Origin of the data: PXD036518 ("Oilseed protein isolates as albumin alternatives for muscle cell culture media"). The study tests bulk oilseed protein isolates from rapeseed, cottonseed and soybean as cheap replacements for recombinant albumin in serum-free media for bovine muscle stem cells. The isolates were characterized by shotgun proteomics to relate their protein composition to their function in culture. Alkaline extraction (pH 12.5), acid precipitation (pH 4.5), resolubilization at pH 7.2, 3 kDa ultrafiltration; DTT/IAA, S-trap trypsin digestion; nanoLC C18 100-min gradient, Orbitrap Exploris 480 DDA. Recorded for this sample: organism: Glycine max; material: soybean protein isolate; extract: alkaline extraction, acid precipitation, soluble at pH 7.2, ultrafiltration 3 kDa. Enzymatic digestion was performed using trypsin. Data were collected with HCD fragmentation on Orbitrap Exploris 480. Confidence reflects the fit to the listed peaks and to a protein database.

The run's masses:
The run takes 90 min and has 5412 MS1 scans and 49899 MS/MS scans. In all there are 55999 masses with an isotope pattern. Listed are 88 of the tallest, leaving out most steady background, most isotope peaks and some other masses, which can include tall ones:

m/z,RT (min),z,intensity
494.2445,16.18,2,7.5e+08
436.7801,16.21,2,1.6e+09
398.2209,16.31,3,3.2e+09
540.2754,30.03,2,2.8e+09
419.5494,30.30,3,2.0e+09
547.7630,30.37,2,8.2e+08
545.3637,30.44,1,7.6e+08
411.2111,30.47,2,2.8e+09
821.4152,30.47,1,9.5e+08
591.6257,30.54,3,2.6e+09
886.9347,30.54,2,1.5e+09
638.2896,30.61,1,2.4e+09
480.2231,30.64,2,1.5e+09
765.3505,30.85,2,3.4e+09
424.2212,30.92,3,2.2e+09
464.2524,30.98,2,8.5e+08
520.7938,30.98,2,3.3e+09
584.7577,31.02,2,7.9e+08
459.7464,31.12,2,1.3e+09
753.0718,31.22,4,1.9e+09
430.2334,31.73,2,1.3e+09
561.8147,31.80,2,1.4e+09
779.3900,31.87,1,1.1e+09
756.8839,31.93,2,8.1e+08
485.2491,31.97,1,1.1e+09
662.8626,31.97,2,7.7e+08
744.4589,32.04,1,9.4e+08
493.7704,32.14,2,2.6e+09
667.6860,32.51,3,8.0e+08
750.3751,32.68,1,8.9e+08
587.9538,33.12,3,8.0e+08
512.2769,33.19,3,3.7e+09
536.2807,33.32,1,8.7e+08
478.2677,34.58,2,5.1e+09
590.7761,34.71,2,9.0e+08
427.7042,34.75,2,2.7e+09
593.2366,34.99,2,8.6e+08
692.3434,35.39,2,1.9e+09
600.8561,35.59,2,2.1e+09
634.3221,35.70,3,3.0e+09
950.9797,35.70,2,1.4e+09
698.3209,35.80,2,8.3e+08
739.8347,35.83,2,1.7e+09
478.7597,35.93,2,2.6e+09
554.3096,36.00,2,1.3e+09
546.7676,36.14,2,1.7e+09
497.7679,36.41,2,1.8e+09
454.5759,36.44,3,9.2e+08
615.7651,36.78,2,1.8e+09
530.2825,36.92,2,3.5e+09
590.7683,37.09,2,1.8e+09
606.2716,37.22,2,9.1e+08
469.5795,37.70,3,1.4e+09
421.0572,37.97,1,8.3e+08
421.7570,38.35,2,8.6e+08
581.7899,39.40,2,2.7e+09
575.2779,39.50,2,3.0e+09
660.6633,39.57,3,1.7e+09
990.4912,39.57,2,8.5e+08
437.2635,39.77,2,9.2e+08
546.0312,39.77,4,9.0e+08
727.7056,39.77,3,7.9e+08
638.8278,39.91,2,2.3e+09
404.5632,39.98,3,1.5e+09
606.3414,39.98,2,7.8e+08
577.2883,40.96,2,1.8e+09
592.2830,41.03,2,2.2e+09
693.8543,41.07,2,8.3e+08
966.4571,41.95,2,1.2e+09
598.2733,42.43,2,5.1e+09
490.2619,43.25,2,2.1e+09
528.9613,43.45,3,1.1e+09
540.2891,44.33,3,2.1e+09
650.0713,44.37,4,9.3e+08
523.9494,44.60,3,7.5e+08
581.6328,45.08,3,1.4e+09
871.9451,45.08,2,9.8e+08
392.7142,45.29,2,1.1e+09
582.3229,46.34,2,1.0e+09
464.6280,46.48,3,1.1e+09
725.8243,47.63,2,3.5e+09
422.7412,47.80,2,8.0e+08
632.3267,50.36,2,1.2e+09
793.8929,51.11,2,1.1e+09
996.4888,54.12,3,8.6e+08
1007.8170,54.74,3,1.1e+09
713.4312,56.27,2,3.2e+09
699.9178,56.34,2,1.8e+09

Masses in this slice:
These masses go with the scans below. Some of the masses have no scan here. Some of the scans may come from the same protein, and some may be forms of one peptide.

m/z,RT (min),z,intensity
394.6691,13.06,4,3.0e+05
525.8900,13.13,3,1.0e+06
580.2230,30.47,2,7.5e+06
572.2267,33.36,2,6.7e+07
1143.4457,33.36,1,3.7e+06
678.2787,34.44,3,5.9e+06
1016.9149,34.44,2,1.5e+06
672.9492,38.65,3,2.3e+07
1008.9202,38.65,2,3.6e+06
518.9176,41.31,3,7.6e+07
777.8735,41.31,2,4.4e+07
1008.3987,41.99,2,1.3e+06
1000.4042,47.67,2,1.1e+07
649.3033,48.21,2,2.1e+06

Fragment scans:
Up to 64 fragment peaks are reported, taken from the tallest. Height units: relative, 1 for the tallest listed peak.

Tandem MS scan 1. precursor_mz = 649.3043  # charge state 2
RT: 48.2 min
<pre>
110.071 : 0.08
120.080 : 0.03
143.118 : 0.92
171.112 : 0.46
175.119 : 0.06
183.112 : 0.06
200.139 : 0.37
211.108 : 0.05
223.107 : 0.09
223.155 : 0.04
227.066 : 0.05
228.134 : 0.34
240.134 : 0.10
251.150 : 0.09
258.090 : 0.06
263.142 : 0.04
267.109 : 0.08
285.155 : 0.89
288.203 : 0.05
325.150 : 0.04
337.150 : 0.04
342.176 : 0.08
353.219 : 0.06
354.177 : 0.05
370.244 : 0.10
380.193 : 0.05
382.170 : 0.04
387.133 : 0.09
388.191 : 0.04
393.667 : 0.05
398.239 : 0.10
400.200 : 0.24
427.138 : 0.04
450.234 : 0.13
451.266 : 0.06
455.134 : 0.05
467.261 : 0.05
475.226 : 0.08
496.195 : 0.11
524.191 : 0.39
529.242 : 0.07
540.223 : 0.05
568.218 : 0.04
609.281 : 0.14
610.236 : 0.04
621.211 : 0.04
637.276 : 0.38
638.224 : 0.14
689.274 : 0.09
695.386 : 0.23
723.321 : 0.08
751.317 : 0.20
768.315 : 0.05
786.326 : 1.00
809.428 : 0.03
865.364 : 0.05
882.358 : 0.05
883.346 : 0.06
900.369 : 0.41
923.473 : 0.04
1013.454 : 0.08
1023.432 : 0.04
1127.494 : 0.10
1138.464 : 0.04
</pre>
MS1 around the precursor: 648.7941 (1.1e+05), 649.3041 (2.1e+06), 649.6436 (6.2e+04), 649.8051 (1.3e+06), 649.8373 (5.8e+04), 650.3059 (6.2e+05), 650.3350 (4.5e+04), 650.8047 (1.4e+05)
Sequence: GINLNPC[Carbamidomethyl]EHIM
Chance of being right: 99%
Alternative assignments: none
Protein: Napin-type 2S albumin 1 (LOC547892, Q9ZNZ4)
Peak annotations: 110.071 -> imm H, 143.118 -> a2, 171.112 -> b2, 200.139 -> internal IN-CO, 223.155 -> internal HI-CO, 228.134 -> internal IN, 251.150 -> internal HI, 258.090 -> internal PC[Carbamidomethyl], 263.142 -> y2, 267.109 -> internal EH, 285.155 -> b3, 342.176 -> internal NLN, 370.244 -> a4, 380.193 -> internal EHI, 387.133 -> internal PC[Carbamidomethyl]E, 393.667 -> y6++, 398.239 -> b4, 400.200 -> y3, 427.138 -> internal C[Carbamidomethyl]EH, 524.191 -> internal PC[Carbamidomethyl]EH, 529.242 -> y4, 540.223 -> internal C[Carbamidomethyl]EHI, 637.276 -> internal PC[Carbamidomethyl]EHI, 689.274 -> y5, 768.315 -> y6-H2O, 786.326 -> y6, 882.358 -> y7-H2O, 883.346 -> y7-NH3, 900.369 -> y7, 1013.454 -> y8, 1127.494 -> y9

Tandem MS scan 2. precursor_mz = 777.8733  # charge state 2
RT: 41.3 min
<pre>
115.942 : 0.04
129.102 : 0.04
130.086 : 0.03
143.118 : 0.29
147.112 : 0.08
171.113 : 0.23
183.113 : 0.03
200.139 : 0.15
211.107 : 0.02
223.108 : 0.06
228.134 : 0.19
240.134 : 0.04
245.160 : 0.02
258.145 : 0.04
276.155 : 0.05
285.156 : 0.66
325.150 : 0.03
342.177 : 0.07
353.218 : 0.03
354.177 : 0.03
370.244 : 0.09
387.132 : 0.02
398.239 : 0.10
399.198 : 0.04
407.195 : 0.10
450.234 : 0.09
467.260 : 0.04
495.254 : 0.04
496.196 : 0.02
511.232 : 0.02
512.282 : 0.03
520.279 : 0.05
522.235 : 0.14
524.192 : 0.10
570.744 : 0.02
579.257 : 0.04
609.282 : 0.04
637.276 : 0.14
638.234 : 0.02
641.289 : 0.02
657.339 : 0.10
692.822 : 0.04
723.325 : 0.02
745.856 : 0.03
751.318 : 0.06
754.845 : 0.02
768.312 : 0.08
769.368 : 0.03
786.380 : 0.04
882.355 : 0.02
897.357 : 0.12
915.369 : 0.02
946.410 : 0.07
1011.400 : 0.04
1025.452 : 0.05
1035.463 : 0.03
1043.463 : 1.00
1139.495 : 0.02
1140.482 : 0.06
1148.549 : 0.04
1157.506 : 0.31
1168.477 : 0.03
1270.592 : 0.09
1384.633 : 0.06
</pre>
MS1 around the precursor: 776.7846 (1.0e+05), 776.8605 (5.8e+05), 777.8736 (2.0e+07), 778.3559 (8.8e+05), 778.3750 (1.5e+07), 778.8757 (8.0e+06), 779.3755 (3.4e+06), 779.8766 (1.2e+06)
Compared with scan 1, the neutral mass is about 257.14 Da heavier. Recurring here: scan 1's b2, b3 and b4. Moved by the same mass: scan 1's y2 to 520.279 (y4 here), y3 to 657.339 (y5 here), y4 to 786.380 (y6 here), y5 to 946.410 (y7 here), y6 to 1043.463 (y8 here).
Sequence: GINLNPC[Carbamidomethyl]EHIMEK
Chance of being right: 99%
Alternative assignments: none
Protein: Napin-type 2S albumin 1 (LOC547892, Q9ZNZ4)
Peak annotations: 129.102 -> y1-H2O, 130.086 -> y1-NH3, 143.118 -> a2, 147.112 -> y1, 171.113 -> b2, 200.139 -> internal IN-CO, 228.134 -> internal IN, 258.145 -> y2-H2O, 276.155 -> y2, 285.156 -> b3, 342.177 -> internal NLN, 370.244 -> a4, 387.132 -> internal PC[Carbamidomethyl]E, 398.239 -> b4, 407.195 -> y3, 495.254 -> b5-NH3, 511.232 -> internal EHIM, 512.282 -> b5, 520.279 -> y4, 522.235 -> y8++, 524.192 -> internal PC[Carbamidomethyl]EH, 570.744 -> y9-NH3++, 579.257 -> y9++, 637.276 -> internal PC[Carbamidomethyl]EHI, 657.339 -> y5, 692.822 -> y11++, 768.312 -> internal PC[Carbamidomethyl]EHIM, 769.368 -> b7, 786.380 -> y6, 946.410 -> y7, 1025.452 -> y8-H2O, 1035.463 -> b9, 1043.463 -> y8, 1139.495 -> y9-H2O, 1140.482 -> y9-NH3, 1148.549 -> b10, 1157.506 -> y9, 1270.592 -> y10, 1384.633 -> y11

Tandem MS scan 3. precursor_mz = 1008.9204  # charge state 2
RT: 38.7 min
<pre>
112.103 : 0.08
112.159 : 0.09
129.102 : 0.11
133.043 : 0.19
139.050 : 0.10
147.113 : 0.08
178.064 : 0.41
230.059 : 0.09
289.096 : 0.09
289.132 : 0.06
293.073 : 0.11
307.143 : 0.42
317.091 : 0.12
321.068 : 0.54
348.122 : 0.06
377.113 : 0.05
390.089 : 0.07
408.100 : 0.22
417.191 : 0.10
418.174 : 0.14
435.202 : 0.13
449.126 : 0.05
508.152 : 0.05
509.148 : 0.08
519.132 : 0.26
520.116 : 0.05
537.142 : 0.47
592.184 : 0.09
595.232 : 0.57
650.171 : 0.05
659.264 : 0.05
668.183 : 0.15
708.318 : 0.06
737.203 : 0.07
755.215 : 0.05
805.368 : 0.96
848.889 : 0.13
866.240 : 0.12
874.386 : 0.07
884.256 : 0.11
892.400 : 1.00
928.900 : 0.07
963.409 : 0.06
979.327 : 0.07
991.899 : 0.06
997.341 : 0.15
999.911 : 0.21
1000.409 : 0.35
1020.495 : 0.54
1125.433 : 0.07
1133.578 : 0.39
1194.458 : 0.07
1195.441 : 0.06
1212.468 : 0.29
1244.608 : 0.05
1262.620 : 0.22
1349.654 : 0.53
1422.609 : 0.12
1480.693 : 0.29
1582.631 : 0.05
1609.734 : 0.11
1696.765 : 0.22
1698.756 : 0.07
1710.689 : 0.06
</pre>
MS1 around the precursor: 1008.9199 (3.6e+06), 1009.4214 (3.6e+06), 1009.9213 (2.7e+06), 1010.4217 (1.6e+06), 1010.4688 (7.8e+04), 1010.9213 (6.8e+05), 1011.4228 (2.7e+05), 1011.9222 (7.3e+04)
Sequence: C[Carbamidomethyl]C[Carbamidomethyl]SEMSELKSPIC[Carbamidomethyl]QC[Carbamidomethyl]K
Chance of being right: 99%
Alternative assignments: none
Protein: Napin-type 2S albumin 1 (LOC547892, Q9ZNZ4)
Peak annotations: 129.102 -> y1-H2O, 133.043 -> a1, 147.113 -> y1, 289.096 -> internal C[Carbamidomethyl]Q, 289.132 -> y2-H2O, 293.073 -> a2, 307.143 -> y2, 321.068 -> b2, 348.122 -> internal SEM, 377.113 -> internal C[Carbamidomethyl]SE, 390.089 -> b3-H2O, 408.100 -> b3, 417.191 -> y3-H2O, 418.174 -> y3-NH3, 435.202 -> y3, 449.126 -> internal C[Carbamidomethyl]QC[Carbamidomethyl], 508.152 -> internal C[Carbamidomethyl]SEM, 509.148 -> a4, 519.132 -> b4-H2O, 537.142 -> b4, 595.232 -> y4, 650.171 -> b5-H2O, 659.264 -> internal PIC[Carbamidomethyl]QC[Carbamidomethyl], 668.183 -> b5, 708.318 -> y5, 737.203 -> b6-H2O, 755.215 -> b6, 805.368 -> y6, 848.889 -> y14++, 866.240 -> b7-H2O, 874.386 -> y7-H2O, 884.256 -> b7, 892.400 -> y7, 928.900 -> y15++, 979.327 -> b8-H2O, 997.341 -> b8, 999.911 -> prec-H2O++, 1000.409 -> prec-NH3++, 1020.495 -> y8, 1125.433 -> b9, 1133.578 -> y9, 1194.458 -> b10-H2O, 1195.441 -> b10-NH3, 1212.468 -> b10, 1244.608 -> y10-H2O, 1262.620 -> y10, 1349.654 -> y11, 1422.609 -> b12, 1480.693 -> y12, 1582.631 -> b13, 1609.734 -> y13, 1696.765 -> y14, 1710.689 -> b14

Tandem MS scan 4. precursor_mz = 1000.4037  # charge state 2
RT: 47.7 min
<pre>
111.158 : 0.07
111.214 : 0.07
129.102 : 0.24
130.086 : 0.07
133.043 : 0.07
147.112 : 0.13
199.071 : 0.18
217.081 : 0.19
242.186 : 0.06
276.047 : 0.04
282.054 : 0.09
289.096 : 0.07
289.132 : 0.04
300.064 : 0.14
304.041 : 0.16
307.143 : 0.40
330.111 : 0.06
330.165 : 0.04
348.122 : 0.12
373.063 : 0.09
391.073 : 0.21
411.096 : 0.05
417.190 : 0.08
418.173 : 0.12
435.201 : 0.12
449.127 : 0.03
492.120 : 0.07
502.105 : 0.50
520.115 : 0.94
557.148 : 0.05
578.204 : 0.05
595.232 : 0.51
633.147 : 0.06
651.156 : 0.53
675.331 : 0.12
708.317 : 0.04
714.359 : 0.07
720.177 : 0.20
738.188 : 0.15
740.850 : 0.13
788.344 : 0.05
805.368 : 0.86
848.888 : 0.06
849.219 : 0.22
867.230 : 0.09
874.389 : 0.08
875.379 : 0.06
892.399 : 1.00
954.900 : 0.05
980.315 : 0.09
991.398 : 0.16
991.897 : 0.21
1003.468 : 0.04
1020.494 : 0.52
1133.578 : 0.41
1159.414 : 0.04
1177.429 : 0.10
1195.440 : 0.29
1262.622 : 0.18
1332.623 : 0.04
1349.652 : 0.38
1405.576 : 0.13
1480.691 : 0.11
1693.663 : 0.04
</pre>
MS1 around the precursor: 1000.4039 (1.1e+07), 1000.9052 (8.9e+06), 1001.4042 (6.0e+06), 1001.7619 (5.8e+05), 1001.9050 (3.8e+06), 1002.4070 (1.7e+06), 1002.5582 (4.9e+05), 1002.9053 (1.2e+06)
Compared with scan 3, the neutral mass is about 17.03 Da lighter. The peaks in common include scan 3's y6, y7, y8, y9, y10, y11, y12 and y14++. Moved by the same mass: that scan's b2 to 304.041, b3 to 391.073, b4 to 520.115, b5 to 651.156, b6 to 738.188.
Sequence: C[Pyro-carbamidomethyl]C[Carbamidomethyl]SEMSELKSPIC[Carbamidomethyl]QC[Carbamidomethyl]K
Chance of being right: 90%
Alternative assignments: none
Protein: Napin-type 2S albumin 1 (LOC547892, Q9ZNZ4)
Peak annotations: 129.102 -> y1-H2O, 130.086 -> y1-NH3, 133.043 -> imm C(cam), 147.112 -> y1, 199.071 -> internal SE-H2O, 217.081 -> internal SE, 242.186 -> internal LK, 276.047 -> a2, 289.096 -> internal C[Carbamidomethyl]Q, 289.132 -> y2-H2O, 304.041 -> b2, 307.143 -> y2, 330.111 -> internal SEM-H2O, 330.165 -> internal SEL, 348.122 -> internal SEM, 373.063 -> b3-H2O, 391.073 -> b3, 417.190 -> y3-H2O, 418.173 -> y3-NH3, 435.201 -> y3, 449.127 -> internal C[Carbamidomethyl]QC[Carbamidomethyl], 492.120 -> a4, 502.105 -> b4-H2O, 520.115 -> b4, 578.204 -> y4-NH3, 595.232 -> y4, 633.147 -> b5-H2O, 651.156 -> b5, 675.331 -> y11++, 708.317 -> y5, 720.177 -> b6-H2O, 738.188 -> b6, 740.850 -> y12++, 788.344 -> y6-NH3, 805.368 -> y6, 848.888 -> y14++, 849.219 -> b7-H2O, 867.230 -> b7, 874.389 -> y7-H2O, 875.379 -> y7-NH3, 892.399 -> y7, 980.315 -> b8, 991.398 -> prec-H2O++, 991.897 -> prec-NH3++, 1003.468 -> y8-NH3, 1020.494 -> y8, 1133.578 -> y9, 1177.429 -> b10-H2O, 1195.440 -> b10, 1262.622 -> y10, 1332.623 -> y11-NH3, 1349.652 -> y11, 1405.576 -> b12, 1480.691 -> y12, 1693.663 -> b14

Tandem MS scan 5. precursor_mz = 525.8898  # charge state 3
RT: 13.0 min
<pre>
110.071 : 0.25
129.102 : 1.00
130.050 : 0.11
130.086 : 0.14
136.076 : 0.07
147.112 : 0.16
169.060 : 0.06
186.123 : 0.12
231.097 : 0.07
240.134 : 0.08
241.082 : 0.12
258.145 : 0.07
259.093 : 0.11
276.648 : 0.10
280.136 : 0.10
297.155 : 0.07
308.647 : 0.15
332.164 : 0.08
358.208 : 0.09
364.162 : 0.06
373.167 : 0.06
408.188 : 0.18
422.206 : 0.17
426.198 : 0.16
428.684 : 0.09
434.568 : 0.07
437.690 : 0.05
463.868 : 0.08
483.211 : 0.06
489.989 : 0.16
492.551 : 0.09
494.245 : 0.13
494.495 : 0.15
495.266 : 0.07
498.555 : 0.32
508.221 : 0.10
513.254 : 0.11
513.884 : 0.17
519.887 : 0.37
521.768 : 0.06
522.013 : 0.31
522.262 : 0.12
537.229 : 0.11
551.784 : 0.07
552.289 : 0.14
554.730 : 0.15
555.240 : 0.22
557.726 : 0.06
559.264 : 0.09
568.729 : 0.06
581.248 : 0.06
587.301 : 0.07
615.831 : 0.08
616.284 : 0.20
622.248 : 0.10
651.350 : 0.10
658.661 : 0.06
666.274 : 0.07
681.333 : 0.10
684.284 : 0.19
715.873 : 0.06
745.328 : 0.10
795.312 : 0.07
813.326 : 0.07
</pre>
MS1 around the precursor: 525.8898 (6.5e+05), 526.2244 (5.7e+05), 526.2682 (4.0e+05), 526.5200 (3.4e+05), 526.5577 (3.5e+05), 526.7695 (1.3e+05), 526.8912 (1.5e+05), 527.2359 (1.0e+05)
Sequence: EGKEEEEEGHM[Oxidation]QK
Chance of being right: 99%
Alternative assignments: none
Protein: Napin-type 2S albumin 1 (LOC547892, Q9ZNZ4)
Peak annotations: 110.071 -> imm H, 129.102 -> y1-H2O, 130.086 -> y1-NH3, 147.112 -> y1, 169.060 -> b2-H2O, 258.145 -> y2-NH3, 276.648 -> y5-CH4SO++, 280.136 -> y4++, 297.155 -> b3-H2O, 308.647 -> y5++, 358.208 -> y3-CH4SO, 364.162 -> y6-H2O++, 373.167 -> y6++, 422.206 -> y3, 426.198 -> b4-H2O, 428.684 -> y7-H2O++, 437.690 -> y7++, 463.868 -> y11+++, 495.266 -> y4-CH4SO, 519.887 -> prec-H2O+++, 552.289 -> y5-CH4SO, 555.240 -> b5-H2O, 557.726 -> y9-H2O++, 559.264 -> y4, 568.729 -> b10-H2O++, 616.284 -> y5, 622.248 -> y10-H2O++, 681.333 -> y6-CH4SO, 684.284 -> b6-H2O, 745.328 -> y6, 813.326 -> b7-H2O

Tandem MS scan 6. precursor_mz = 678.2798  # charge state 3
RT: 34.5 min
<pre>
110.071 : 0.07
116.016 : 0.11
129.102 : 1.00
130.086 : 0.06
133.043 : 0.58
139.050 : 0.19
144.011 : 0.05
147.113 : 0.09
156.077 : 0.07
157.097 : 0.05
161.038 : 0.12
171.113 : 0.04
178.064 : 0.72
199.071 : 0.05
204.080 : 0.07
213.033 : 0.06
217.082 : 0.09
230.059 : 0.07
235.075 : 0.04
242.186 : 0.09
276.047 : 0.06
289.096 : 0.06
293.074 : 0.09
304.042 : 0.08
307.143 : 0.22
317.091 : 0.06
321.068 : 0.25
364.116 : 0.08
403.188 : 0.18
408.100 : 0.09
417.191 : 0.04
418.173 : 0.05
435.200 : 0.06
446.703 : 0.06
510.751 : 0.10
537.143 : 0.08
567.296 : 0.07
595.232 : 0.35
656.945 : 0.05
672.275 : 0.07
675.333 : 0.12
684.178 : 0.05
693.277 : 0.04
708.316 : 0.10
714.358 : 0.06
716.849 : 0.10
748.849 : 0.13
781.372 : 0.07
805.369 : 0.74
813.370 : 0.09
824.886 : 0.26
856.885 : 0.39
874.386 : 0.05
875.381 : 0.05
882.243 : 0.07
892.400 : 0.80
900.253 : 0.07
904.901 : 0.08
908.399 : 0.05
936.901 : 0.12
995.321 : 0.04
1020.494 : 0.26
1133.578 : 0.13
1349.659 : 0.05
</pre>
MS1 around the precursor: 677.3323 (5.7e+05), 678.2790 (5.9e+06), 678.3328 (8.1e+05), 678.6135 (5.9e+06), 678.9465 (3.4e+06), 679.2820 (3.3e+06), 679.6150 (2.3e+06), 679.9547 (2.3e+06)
Against scan 3, this peptide measures about 15.99 Da heavier. Shared peaks include that scan's y3, y4, y5, y6, y7, y8, y9 and y11. Shifted by that mass, divided by the ion's charge: scan 3's b5 to 684.178, b7 to 900.253, y14++ to 856.885, y15++ to 936.901.
Sequence: C[Carbamidomethyl]C[Carbamidomethyl]SEM[Oxidation]SELKSPIC[Carbamidomethyl]QC[Carbamidomethyl]K
Chance of being right: 99%
Alternative assignments: none
Protein: Napin-type 2S albumin 1 (LOC547892, Q9ZNZ4)
Peak annotations: 129.102 -> y1-H2O, 130.086 -> y1-NH3, 133.043 -> a1, 147.113 -> y1, 199.071 -> internal SE-H2O, 217.082 -> internal SE, 235.075 -> internal M[Oxidation]S, 242.186 -> internal LK, 289.096 -> internal C[Carbamidomethyl]Q, 293.074 -> a2, 307.143 -> y2, 321.068 -> b2, 364.116 -> internal SEM[Oxidation], 403.188 -> y6++, 408.100 -> b3, 417.191 -> y3-H2O, 418.173 -> y3-NH3, 435.200 -> y3, 446.703 -> y7++, 510.751 -> y8++, 537.143 -> b4, 567.296 -> y9++, 595.232 -> y4, 656.945 -> prec-CH4SO+++, 672.275 -> prec-H2O+++, 675.333 -> y11++, 684.178 -> b5, 708.316 -> y5, 716.849 -> y12-CH4SO++, 748.849 -> y12++, 781.372 -> y13-CH4SO++, 805.369 -> y6, 813.370 -> y13++, 824.886 -> y14-CH4SO++, 856.885 -> y14++, 874.386 -> y7-H2O, 875.381 -> y7-NH3, 882.243 -> b7-H2O, 892.400 -> y7, 900.253 -> b7, 904.901 -> y15-CH4SO++, 936.901 -> y15++, 995.321 -> b8-H2O, 1020.494 -> y8, 1133.578 -> y9, 1349.659 -> y11

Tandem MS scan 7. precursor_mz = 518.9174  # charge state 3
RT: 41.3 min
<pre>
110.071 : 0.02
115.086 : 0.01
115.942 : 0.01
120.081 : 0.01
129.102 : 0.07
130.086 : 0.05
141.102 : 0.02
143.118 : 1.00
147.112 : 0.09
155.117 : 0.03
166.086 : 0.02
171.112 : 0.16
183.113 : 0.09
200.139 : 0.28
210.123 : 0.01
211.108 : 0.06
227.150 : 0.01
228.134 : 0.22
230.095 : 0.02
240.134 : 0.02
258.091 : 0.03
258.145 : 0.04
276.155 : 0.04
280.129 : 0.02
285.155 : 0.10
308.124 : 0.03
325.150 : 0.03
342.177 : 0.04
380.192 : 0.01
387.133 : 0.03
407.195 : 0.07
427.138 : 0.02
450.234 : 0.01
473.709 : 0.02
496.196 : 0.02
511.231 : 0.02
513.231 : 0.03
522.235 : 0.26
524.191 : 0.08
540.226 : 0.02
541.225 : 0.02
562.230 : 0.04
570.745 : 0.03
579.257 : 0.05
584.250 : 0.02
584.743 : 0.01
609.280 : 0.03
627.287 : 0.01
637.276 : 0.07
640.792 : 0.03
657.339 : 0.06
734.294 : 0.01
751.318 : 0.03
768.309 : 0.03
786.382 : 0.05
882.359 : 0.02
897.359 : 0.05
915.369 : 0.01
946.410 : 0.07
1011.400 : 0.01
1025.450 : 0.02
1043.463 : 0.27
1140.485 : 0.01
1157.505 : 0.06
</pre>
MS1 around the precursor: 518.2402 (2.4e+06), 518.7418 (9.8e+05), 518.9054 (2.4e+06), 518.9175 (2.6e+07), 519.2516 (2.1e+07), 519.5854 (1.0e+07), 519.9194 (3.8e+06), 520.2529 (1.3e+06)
The same neutral mass as scan 2, at another charge and at about the same time. Recurring here: scan 2's y3, y5, y6, y7, y8, y8++, y9 and y9++.
Sequence: GINLNPC[Carbamidomethyl]EHIMEK
Chance of being right: 99%
Alternative assignments: none
Protein: Napin-type 2S albumin 1 (LOC547892, Q9ZNZ4)
Peak annotations: 110.071 -> imm H, 129.102 -> y1-H2O, 130.086 -> y1-NH3, 143.118 -> a2, 147.112 -> y1, 171.112 -> b2, 200.139 -> internal IN-CO, 228.134 -> internal IN, 230.095 -> internal PC[Carbamidomethyl]-CO, 258.091 -> internal PC[Carbamidomethyl], 258.145 -> y2-H2O, 276.155 -> y2, 285.155 -> b3, 342.177 -> internal NLN, 380.192 -> internal EHI, 387.133 -> internal PC[Carbamidomethyl]E, 407.195 -> y3, 427.138 -> internal C[Carbamidomethyl]EH, 473.709 -> y7++, 511.231 -> internal EHIM, 513.231 -> y8-H2O++, 522.235 -> y8++, 524.191 -> internal PC[Carbamidomethyl]EH, 540.226 -> internal C[Carbamidomethyl]EHI, 570.745 -> y9-NH3++, 579.257 -> y9++, 627.287 -> y10-NH3++, 637.276 -> internal PC[Carbamidomethyl]EHI, 657.339 -> y5, 786.382 -> y6, 946.410 -> y7, 1025.450 -> y8-H2O, 1043.463 -> y8, 1140.485 -> y9-NH3, 1157.505 -> y9

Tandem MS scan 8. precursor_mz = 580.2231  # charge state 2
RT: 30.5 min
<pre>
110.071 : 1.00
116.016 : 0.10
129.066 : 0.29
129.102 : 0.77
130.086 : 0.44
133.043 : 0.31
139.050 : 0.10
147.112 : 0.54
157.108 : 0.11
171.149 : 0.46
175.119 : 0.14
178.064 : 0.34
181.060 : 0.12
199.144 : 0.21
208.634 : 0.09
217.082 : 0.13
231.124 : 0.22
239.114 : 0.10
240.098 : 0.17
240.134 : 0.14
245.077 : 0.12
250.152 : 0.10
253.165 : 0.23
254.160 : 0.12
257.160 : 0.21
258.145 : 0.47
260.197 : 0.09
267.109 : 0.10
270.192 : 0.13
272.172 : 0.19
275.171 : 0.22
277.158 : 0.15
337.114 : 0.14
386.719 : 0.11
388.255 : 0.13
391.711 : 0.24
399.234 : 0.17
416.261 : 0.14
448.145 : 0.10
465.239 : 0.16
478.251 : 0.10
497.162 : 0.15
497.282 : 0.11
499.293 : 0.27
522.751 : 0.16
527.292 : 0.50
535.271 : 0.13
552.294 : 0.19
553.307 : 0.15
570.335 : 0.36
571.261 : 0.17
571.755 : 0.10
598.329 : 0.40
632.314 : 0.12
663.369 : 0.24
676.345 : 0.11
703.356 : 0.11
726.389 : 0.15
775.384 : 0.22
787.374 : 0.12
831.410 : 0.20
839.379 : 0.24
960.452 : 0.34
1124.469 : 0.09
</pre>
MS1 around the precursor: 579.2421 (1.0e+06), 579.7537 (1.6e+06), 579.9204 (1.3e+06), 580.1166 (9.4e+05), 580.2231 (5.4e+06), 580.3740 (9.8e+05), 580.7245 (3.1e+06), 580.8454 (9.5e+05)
Sequence: C[Carbamidomethyl]C[Carbamidomethyl]SEM[Oxidation]SELK
Chance of being right: 90%
Alternative assignments: none
Protein: Napin-type 2S albumin 1 (LOC547892, Q9ZNZ4)
Peak annotations: 129.102 -> y1-H2O, 130.086 -> y1-NH3, 133.043 -> a1, 147.112 -> y1, 260.197 -> y2, 775.384 -> y7-CH4SO, 839.379 -> y7

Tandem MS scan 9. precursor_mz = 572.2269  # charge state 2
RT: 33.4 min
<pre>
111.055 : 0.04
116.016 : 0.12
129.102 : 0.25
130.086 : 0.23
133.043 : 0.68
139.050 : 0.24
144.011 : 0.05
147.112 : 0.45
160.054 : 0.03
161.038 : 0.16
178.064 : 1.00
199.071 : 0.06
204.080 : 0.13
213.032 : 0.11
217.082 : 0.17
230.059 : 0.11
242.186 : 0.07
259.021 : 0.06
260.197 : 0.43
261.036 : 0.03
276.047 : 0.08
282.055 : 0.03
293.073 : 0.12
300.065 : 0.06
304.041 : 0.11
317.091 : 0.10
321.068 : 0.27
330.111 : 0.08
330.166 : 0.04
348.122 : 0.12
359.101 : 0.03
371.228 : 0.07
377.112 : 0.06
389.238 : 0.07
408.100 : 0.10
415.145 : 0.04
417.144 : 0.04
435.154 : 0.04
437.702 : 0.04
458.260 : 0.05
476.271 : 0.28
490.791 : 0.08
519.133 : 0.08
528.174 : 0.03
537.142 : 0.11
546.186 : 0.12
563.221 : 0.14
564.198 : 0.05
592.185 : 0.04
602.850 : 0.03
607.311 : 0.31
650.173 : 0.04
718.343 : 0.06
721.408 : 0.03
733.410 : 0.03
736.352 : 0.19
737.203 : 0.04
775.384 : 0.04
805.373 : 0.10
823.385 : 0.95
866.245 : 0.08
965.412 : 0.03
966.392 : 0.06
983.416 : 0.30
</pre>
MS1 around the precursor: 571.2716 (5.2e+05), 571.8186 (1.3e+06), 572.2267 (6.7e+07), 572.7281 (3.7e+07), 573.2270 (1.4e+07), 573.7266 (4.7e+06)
Compared with scan 8, this peptide measures about 15.99 Da lighter. The peaks in common include that scan's y1 and y2. Moved by the same mass: that scan's y7 to 823.385.
Sequence: C[Carbamidomethyl]C[Carbamidomethyl]SEMSELK
Chance of being right: 99%
Alternative assignments: none
Protein: Napin-type 2S albumin 1 (LOC547892, Q9ZNZ4)
Peak annotations: 129.102 -> y1-H2O, 130.086 -> y1-NH3, 133.043 -> a1, 147.112 -> y1, 199.071 -> internal SE-H2O, 217.082 -> internal SE, 242.186 -> y2-H2O, 260.197 -> y2, 293.073 -> a2, 321.068 -> b2, 330.111 -> internal SEM-H2O, 330.166 -> internal SEL, 348.122 -> internal SEM, 359.101 -> internal C[Carbamidomethyl]SE-H2O, 371.228 -> y3-H2O, 377.112 -> internal C[Carbamidomethyl]SE, 389.238 -> y3, 408.100 -> b3, 435.154 -> internal SEMS, 458.260 -> y4-H2O, 476.271 -> y4, 519.133 -> b4-H2O, 537.142 -> b4, 563.221 -> prec-H2O++, 607.311 -> y5, 650.173 -> b5-H2O, 718.343 -> y6-H2O, 736.352 -> y6, 737.203 -> b6-H2O, 805.373 -> y7-H2O, 823.385 -> y7, 866.245 -> b7-H2O, 965.412 -> y8-H2O, 966.392 -> y8-NH3, 983.416 -> y8

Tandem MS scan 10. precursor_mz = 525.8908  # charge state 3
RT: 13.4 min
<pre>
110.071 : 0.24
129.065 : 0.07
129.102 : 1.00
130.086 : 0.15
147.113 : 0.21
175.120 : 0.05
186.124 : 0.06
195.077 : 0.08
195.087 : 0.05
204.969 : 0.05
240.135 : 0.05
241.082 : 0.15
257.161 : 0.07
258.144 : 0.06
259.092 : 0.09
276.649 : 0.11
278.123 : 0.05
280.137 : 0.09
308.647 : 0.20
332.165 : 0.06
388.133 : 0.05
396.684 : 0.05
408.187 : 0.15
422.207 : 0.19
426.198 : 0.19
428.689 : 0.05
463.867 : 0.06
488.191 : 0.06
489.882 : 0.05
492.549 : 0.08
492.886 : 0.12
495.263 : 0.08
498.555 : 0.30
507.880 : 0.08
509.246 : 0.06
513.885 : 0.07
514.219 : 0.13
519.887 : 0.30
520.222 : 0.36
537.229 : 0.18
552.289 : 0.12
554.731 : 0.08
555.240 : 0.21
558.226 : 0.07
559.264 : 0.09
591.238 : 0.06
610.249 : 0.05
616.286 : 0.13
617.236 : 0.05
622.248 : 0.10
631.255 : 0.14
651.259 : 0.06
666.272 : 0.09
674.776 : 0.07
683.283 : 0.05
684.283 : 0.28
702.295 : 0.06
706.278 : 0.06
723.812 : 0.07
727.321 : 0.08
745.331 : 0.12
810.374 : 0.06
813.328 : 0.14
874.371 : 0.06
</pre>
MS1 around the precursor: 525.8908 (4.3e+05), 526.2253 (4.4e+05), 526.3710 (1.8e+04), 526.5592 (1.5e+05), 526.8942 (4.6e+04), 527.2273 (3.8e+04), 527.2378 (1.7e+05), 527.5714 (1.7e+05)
The same precursor as scan 5 and at about the same time. The peaks in common include scan 5's y1, y3, y4, y4++, y5, y5++, y6 and y11+++.
Sequence: EGKEEEEEGHM[Oxidation]QK
Chance of being right: 99%
Alternative assignments: none
Protein: Napin-type 2S albumin 1 (LOC547892, Q9ZNZ4)
Peak annotations: 110.071 -> imm H, 129.102 -> y1-H2O, 130.086 -> y1-NH3, 147.113 -> y1, 186.124 -> internal GK, 195.087 -> internal GH, 241.082 -> internal EE-H2O, 257.161 -> y2-H2O, 258.144 -> y2-NH3, 259.092 -> internal EE, 276.649 -> y5-CH4SO++, 278.123 -> b5-H2O++, 280.137 -> y4++, 308.647 -> y5++, 388.133 -> internal EEE, 422.207 -> y3, 426.198 -> b4-H2O, 428.689 -> y7-H2O++, 463.867 -> y11+++, 519.887 -> prec-H2O+++, 520.222 -> prec-H2O+++ M+1, 552.289 -> y5-CH4SO, 555.240 -> b5-H2O, 559.264 -> y4, 616.286 -> y5, 622.248 -> y10-H2O++, 631.255 -> y10++, 684.283 -> b6-H2O, 702.295 -> b6, 706.278 -> b12-H2O++, 723.812 -> y12++, 727.321 -> y6-H2O, 745.331 -> y6, 810.374 -> y7-CH4SO, 813.328 -> b7-H2O, 874.371 -> y7

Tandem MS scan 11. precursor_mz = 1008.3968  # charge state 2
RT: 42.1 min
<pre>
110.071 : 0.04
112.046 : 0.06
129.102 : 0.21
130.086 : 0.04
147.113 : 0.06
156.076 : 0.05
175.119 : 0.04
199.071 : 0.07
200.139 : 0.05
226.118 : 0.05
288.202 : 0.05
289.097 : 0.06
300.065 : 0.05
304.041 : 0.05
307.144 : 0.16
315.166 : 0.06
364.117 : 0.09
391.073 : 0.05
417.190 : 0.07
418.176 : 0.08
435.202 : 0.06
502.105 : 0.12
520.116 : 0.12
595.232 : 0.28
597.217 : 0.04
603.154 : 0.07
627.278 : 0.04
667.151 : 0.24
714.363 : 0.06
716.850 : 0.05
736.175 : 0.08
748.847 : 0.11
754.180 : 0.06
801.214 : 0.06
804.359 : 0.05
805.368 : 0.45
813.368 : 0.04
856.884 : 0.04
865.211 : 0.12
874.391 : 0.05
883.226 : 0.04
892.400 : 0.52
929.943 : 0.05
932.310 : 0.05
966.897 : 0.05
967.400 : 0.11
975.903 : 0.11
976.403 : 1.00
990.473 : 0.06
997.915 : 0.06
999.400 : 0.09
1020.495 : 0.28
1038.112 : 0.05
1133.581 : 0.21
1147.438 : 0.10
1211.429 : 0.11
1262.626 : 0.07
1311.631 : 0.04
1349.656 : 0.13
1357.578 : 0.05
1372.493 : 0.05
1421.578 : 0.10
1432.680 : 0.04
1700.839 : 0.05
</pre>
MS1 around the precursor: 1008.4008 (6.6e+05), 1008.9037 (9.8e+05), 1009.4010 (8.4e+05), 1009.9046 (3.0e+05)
Compared with scan 4, the neutral mass is about 15.99 Da heavier. Recurring here: that scan's y3, y4, y6, y7, y8, y9, y10 and y11. Moved by the same mass: scan 4's b5 to 667.151, b6 to 754.180, b7 to 883.226, b10 to 1211.429, b12 to 1421.578.
Sequence: C[Pyro-carbamidomethyl]C[Carbamidomethyl]SEM[Oxidation]SELKSPIC[Carbamidomethyl]QC[Carbamidomethyl]K
Chance of being right: 90%
Alternative assignments: none
Protein: Napin-type 2S albumin 1 (LOC547892, Q9ZNZ4)
Peak annotations: 129.102 -> y1-H2O, 130.086 -> y1-NH3, 147.113 -> y1, 289.097 -> internal C[Carbamidomethyl]Q, 304.041 -> b2, 307.144 -> y2, 364.117 -> internal SEM[Oxidation], 391.073 -> b3, 417.190 -> y3-H2O, 418.176 -> y3-NH3, 435.202 -> y3, 502.105 -> b4-H2O, 520.116 -> b4, 595.232 -> y4, 597.217 -> b10-H2O++, 603.154 -> b5-CH4SO, 667.151 -> b5, 716.850 -> y12-CH4SO++, 736.175 -> b6-H2O, 748.847 -> y12++, 754.180 -> b6, 804.359 -> y13-H2O++, 805.368 -> y6, 813.368 -> y13++, 856.884 -> y14++, 865.211 -> b7-H2O, 874.391 -> y7-H2O, 883.226 -> b7, 892.400 -> y7, 932.310 -> b8-CH4SO, 976.403 -> prec-CH4SO++, 999.400 -> prec-H2O++, 1020.495 -> y8, 1133.581 -> y9, 1147.438 -> b10-CH4SO, 1211.429 -> b10, 1262.626 -> y10, 1349.656 -> y11, 1357.578 -> b12-CH4SO, 1421.578 -> b12

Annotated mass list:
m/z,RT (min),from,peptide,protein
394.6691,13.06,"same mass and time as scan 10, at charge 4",EGKEEEEEGHM[Oxidation]QK,Napin-type 2S albumin 1 (Q9ZNZ4)
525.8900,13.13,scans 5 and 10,EGKEEEEEGHM[Oxidation]QK,Napin-type 2S albumin 1 (Q9ZNZ4)
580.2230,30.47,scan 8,C[Carbamidomethyl]C[Carbamidomethyl]SEM[Oxidation]SELK,Napin-type 2S albumin 1 (Q9ZNZ4)
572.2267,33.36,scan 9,C[Carbamidomethyl]C[Carbamidomethyl]SEMSELK,Napin-type 2S albumin 1 (Q9ZNZ4)
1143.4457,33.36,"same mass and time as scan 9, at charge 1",C[Carbamidomethyl]C[Carbamidomethyl]SEMSELK,Napin-type 2S albumin 1 (Q9ZNZ4)
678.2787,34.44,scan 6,C[Carbamidomethyl]C[Carbamidomethyl]SEM[Oxidation]SELKSPIC[Carbamidomethyl]QC[Carbamidomethyl]K,Napin-type 2S albumin 1 (Q9ZNZ4)
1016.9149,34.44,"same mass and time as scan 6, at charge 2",C[Carbamidomethyl]C[Carbamidomethyl]SEM[Oxidation]SELKSPIC[Carbamidomethyl]QC[Carbamidomethyl]K,Napin-type 2S albumin 1 (Q9ZNZ4)
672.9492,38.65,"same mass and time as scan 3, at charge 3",C[Carbamidomethyl]C[Carbamidomethyl]SEMSELKSPIC[Carbamidomethyl]QC[Carbamidomethyl]K,Napin-type 2S albumin 1 (Q9ZNZ4)
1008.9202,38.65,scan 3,C[Carbamidomethyl]C[Carbamidomethyl]SEMSELKSPIC[Carbamidomethyl]QC[Carbamidomethyl]K,Napin-type 2S albumin 1 (Q9ZNZ4)
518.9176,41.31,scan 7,GINLNPC[Carbamidomethyl]EHIMEK,Napin-type 2S albumin 1 (Q9ZNZ4)
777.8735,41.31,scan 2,GINLNPC[Carbamidomethyl]EHIMEK,Napin-type 2S albumin 1 (Q9ZNZ4)
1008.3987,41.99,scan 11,C[Pyro-carbamidomethyl]C[Carbamidomethyl]SEM[Oxidation]SELKSPIC[Carbamidomethyl]QC[Carbamidomethyl]K,Napin-type 2S albumin 1 (Q9ZNZ4)
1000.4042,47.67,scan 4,C[Pyro-carbamidomethyl]C[Carbamidomethyl]SEMSELKSPIC[Carbamidomethyl]QC[Carbamidomethyl]K,Napin-type 2S albumin 1 (Q9ZNZ4)
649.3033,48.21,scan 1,GINLNPC[Carbamidomethyl]EHIM,Napin-type 2S albumin 1 (Q9ZNZ4)

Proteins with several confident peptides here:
- Scans 1, 2, 3, 4, 5, 6, 7, 8, 9, 10 and 11: 5 peptides of Napin-type 2S albumin 1 (LOC547892, Q9ZNZ4). These scans cover residues 37-49 and 81-109 of its 155 residues.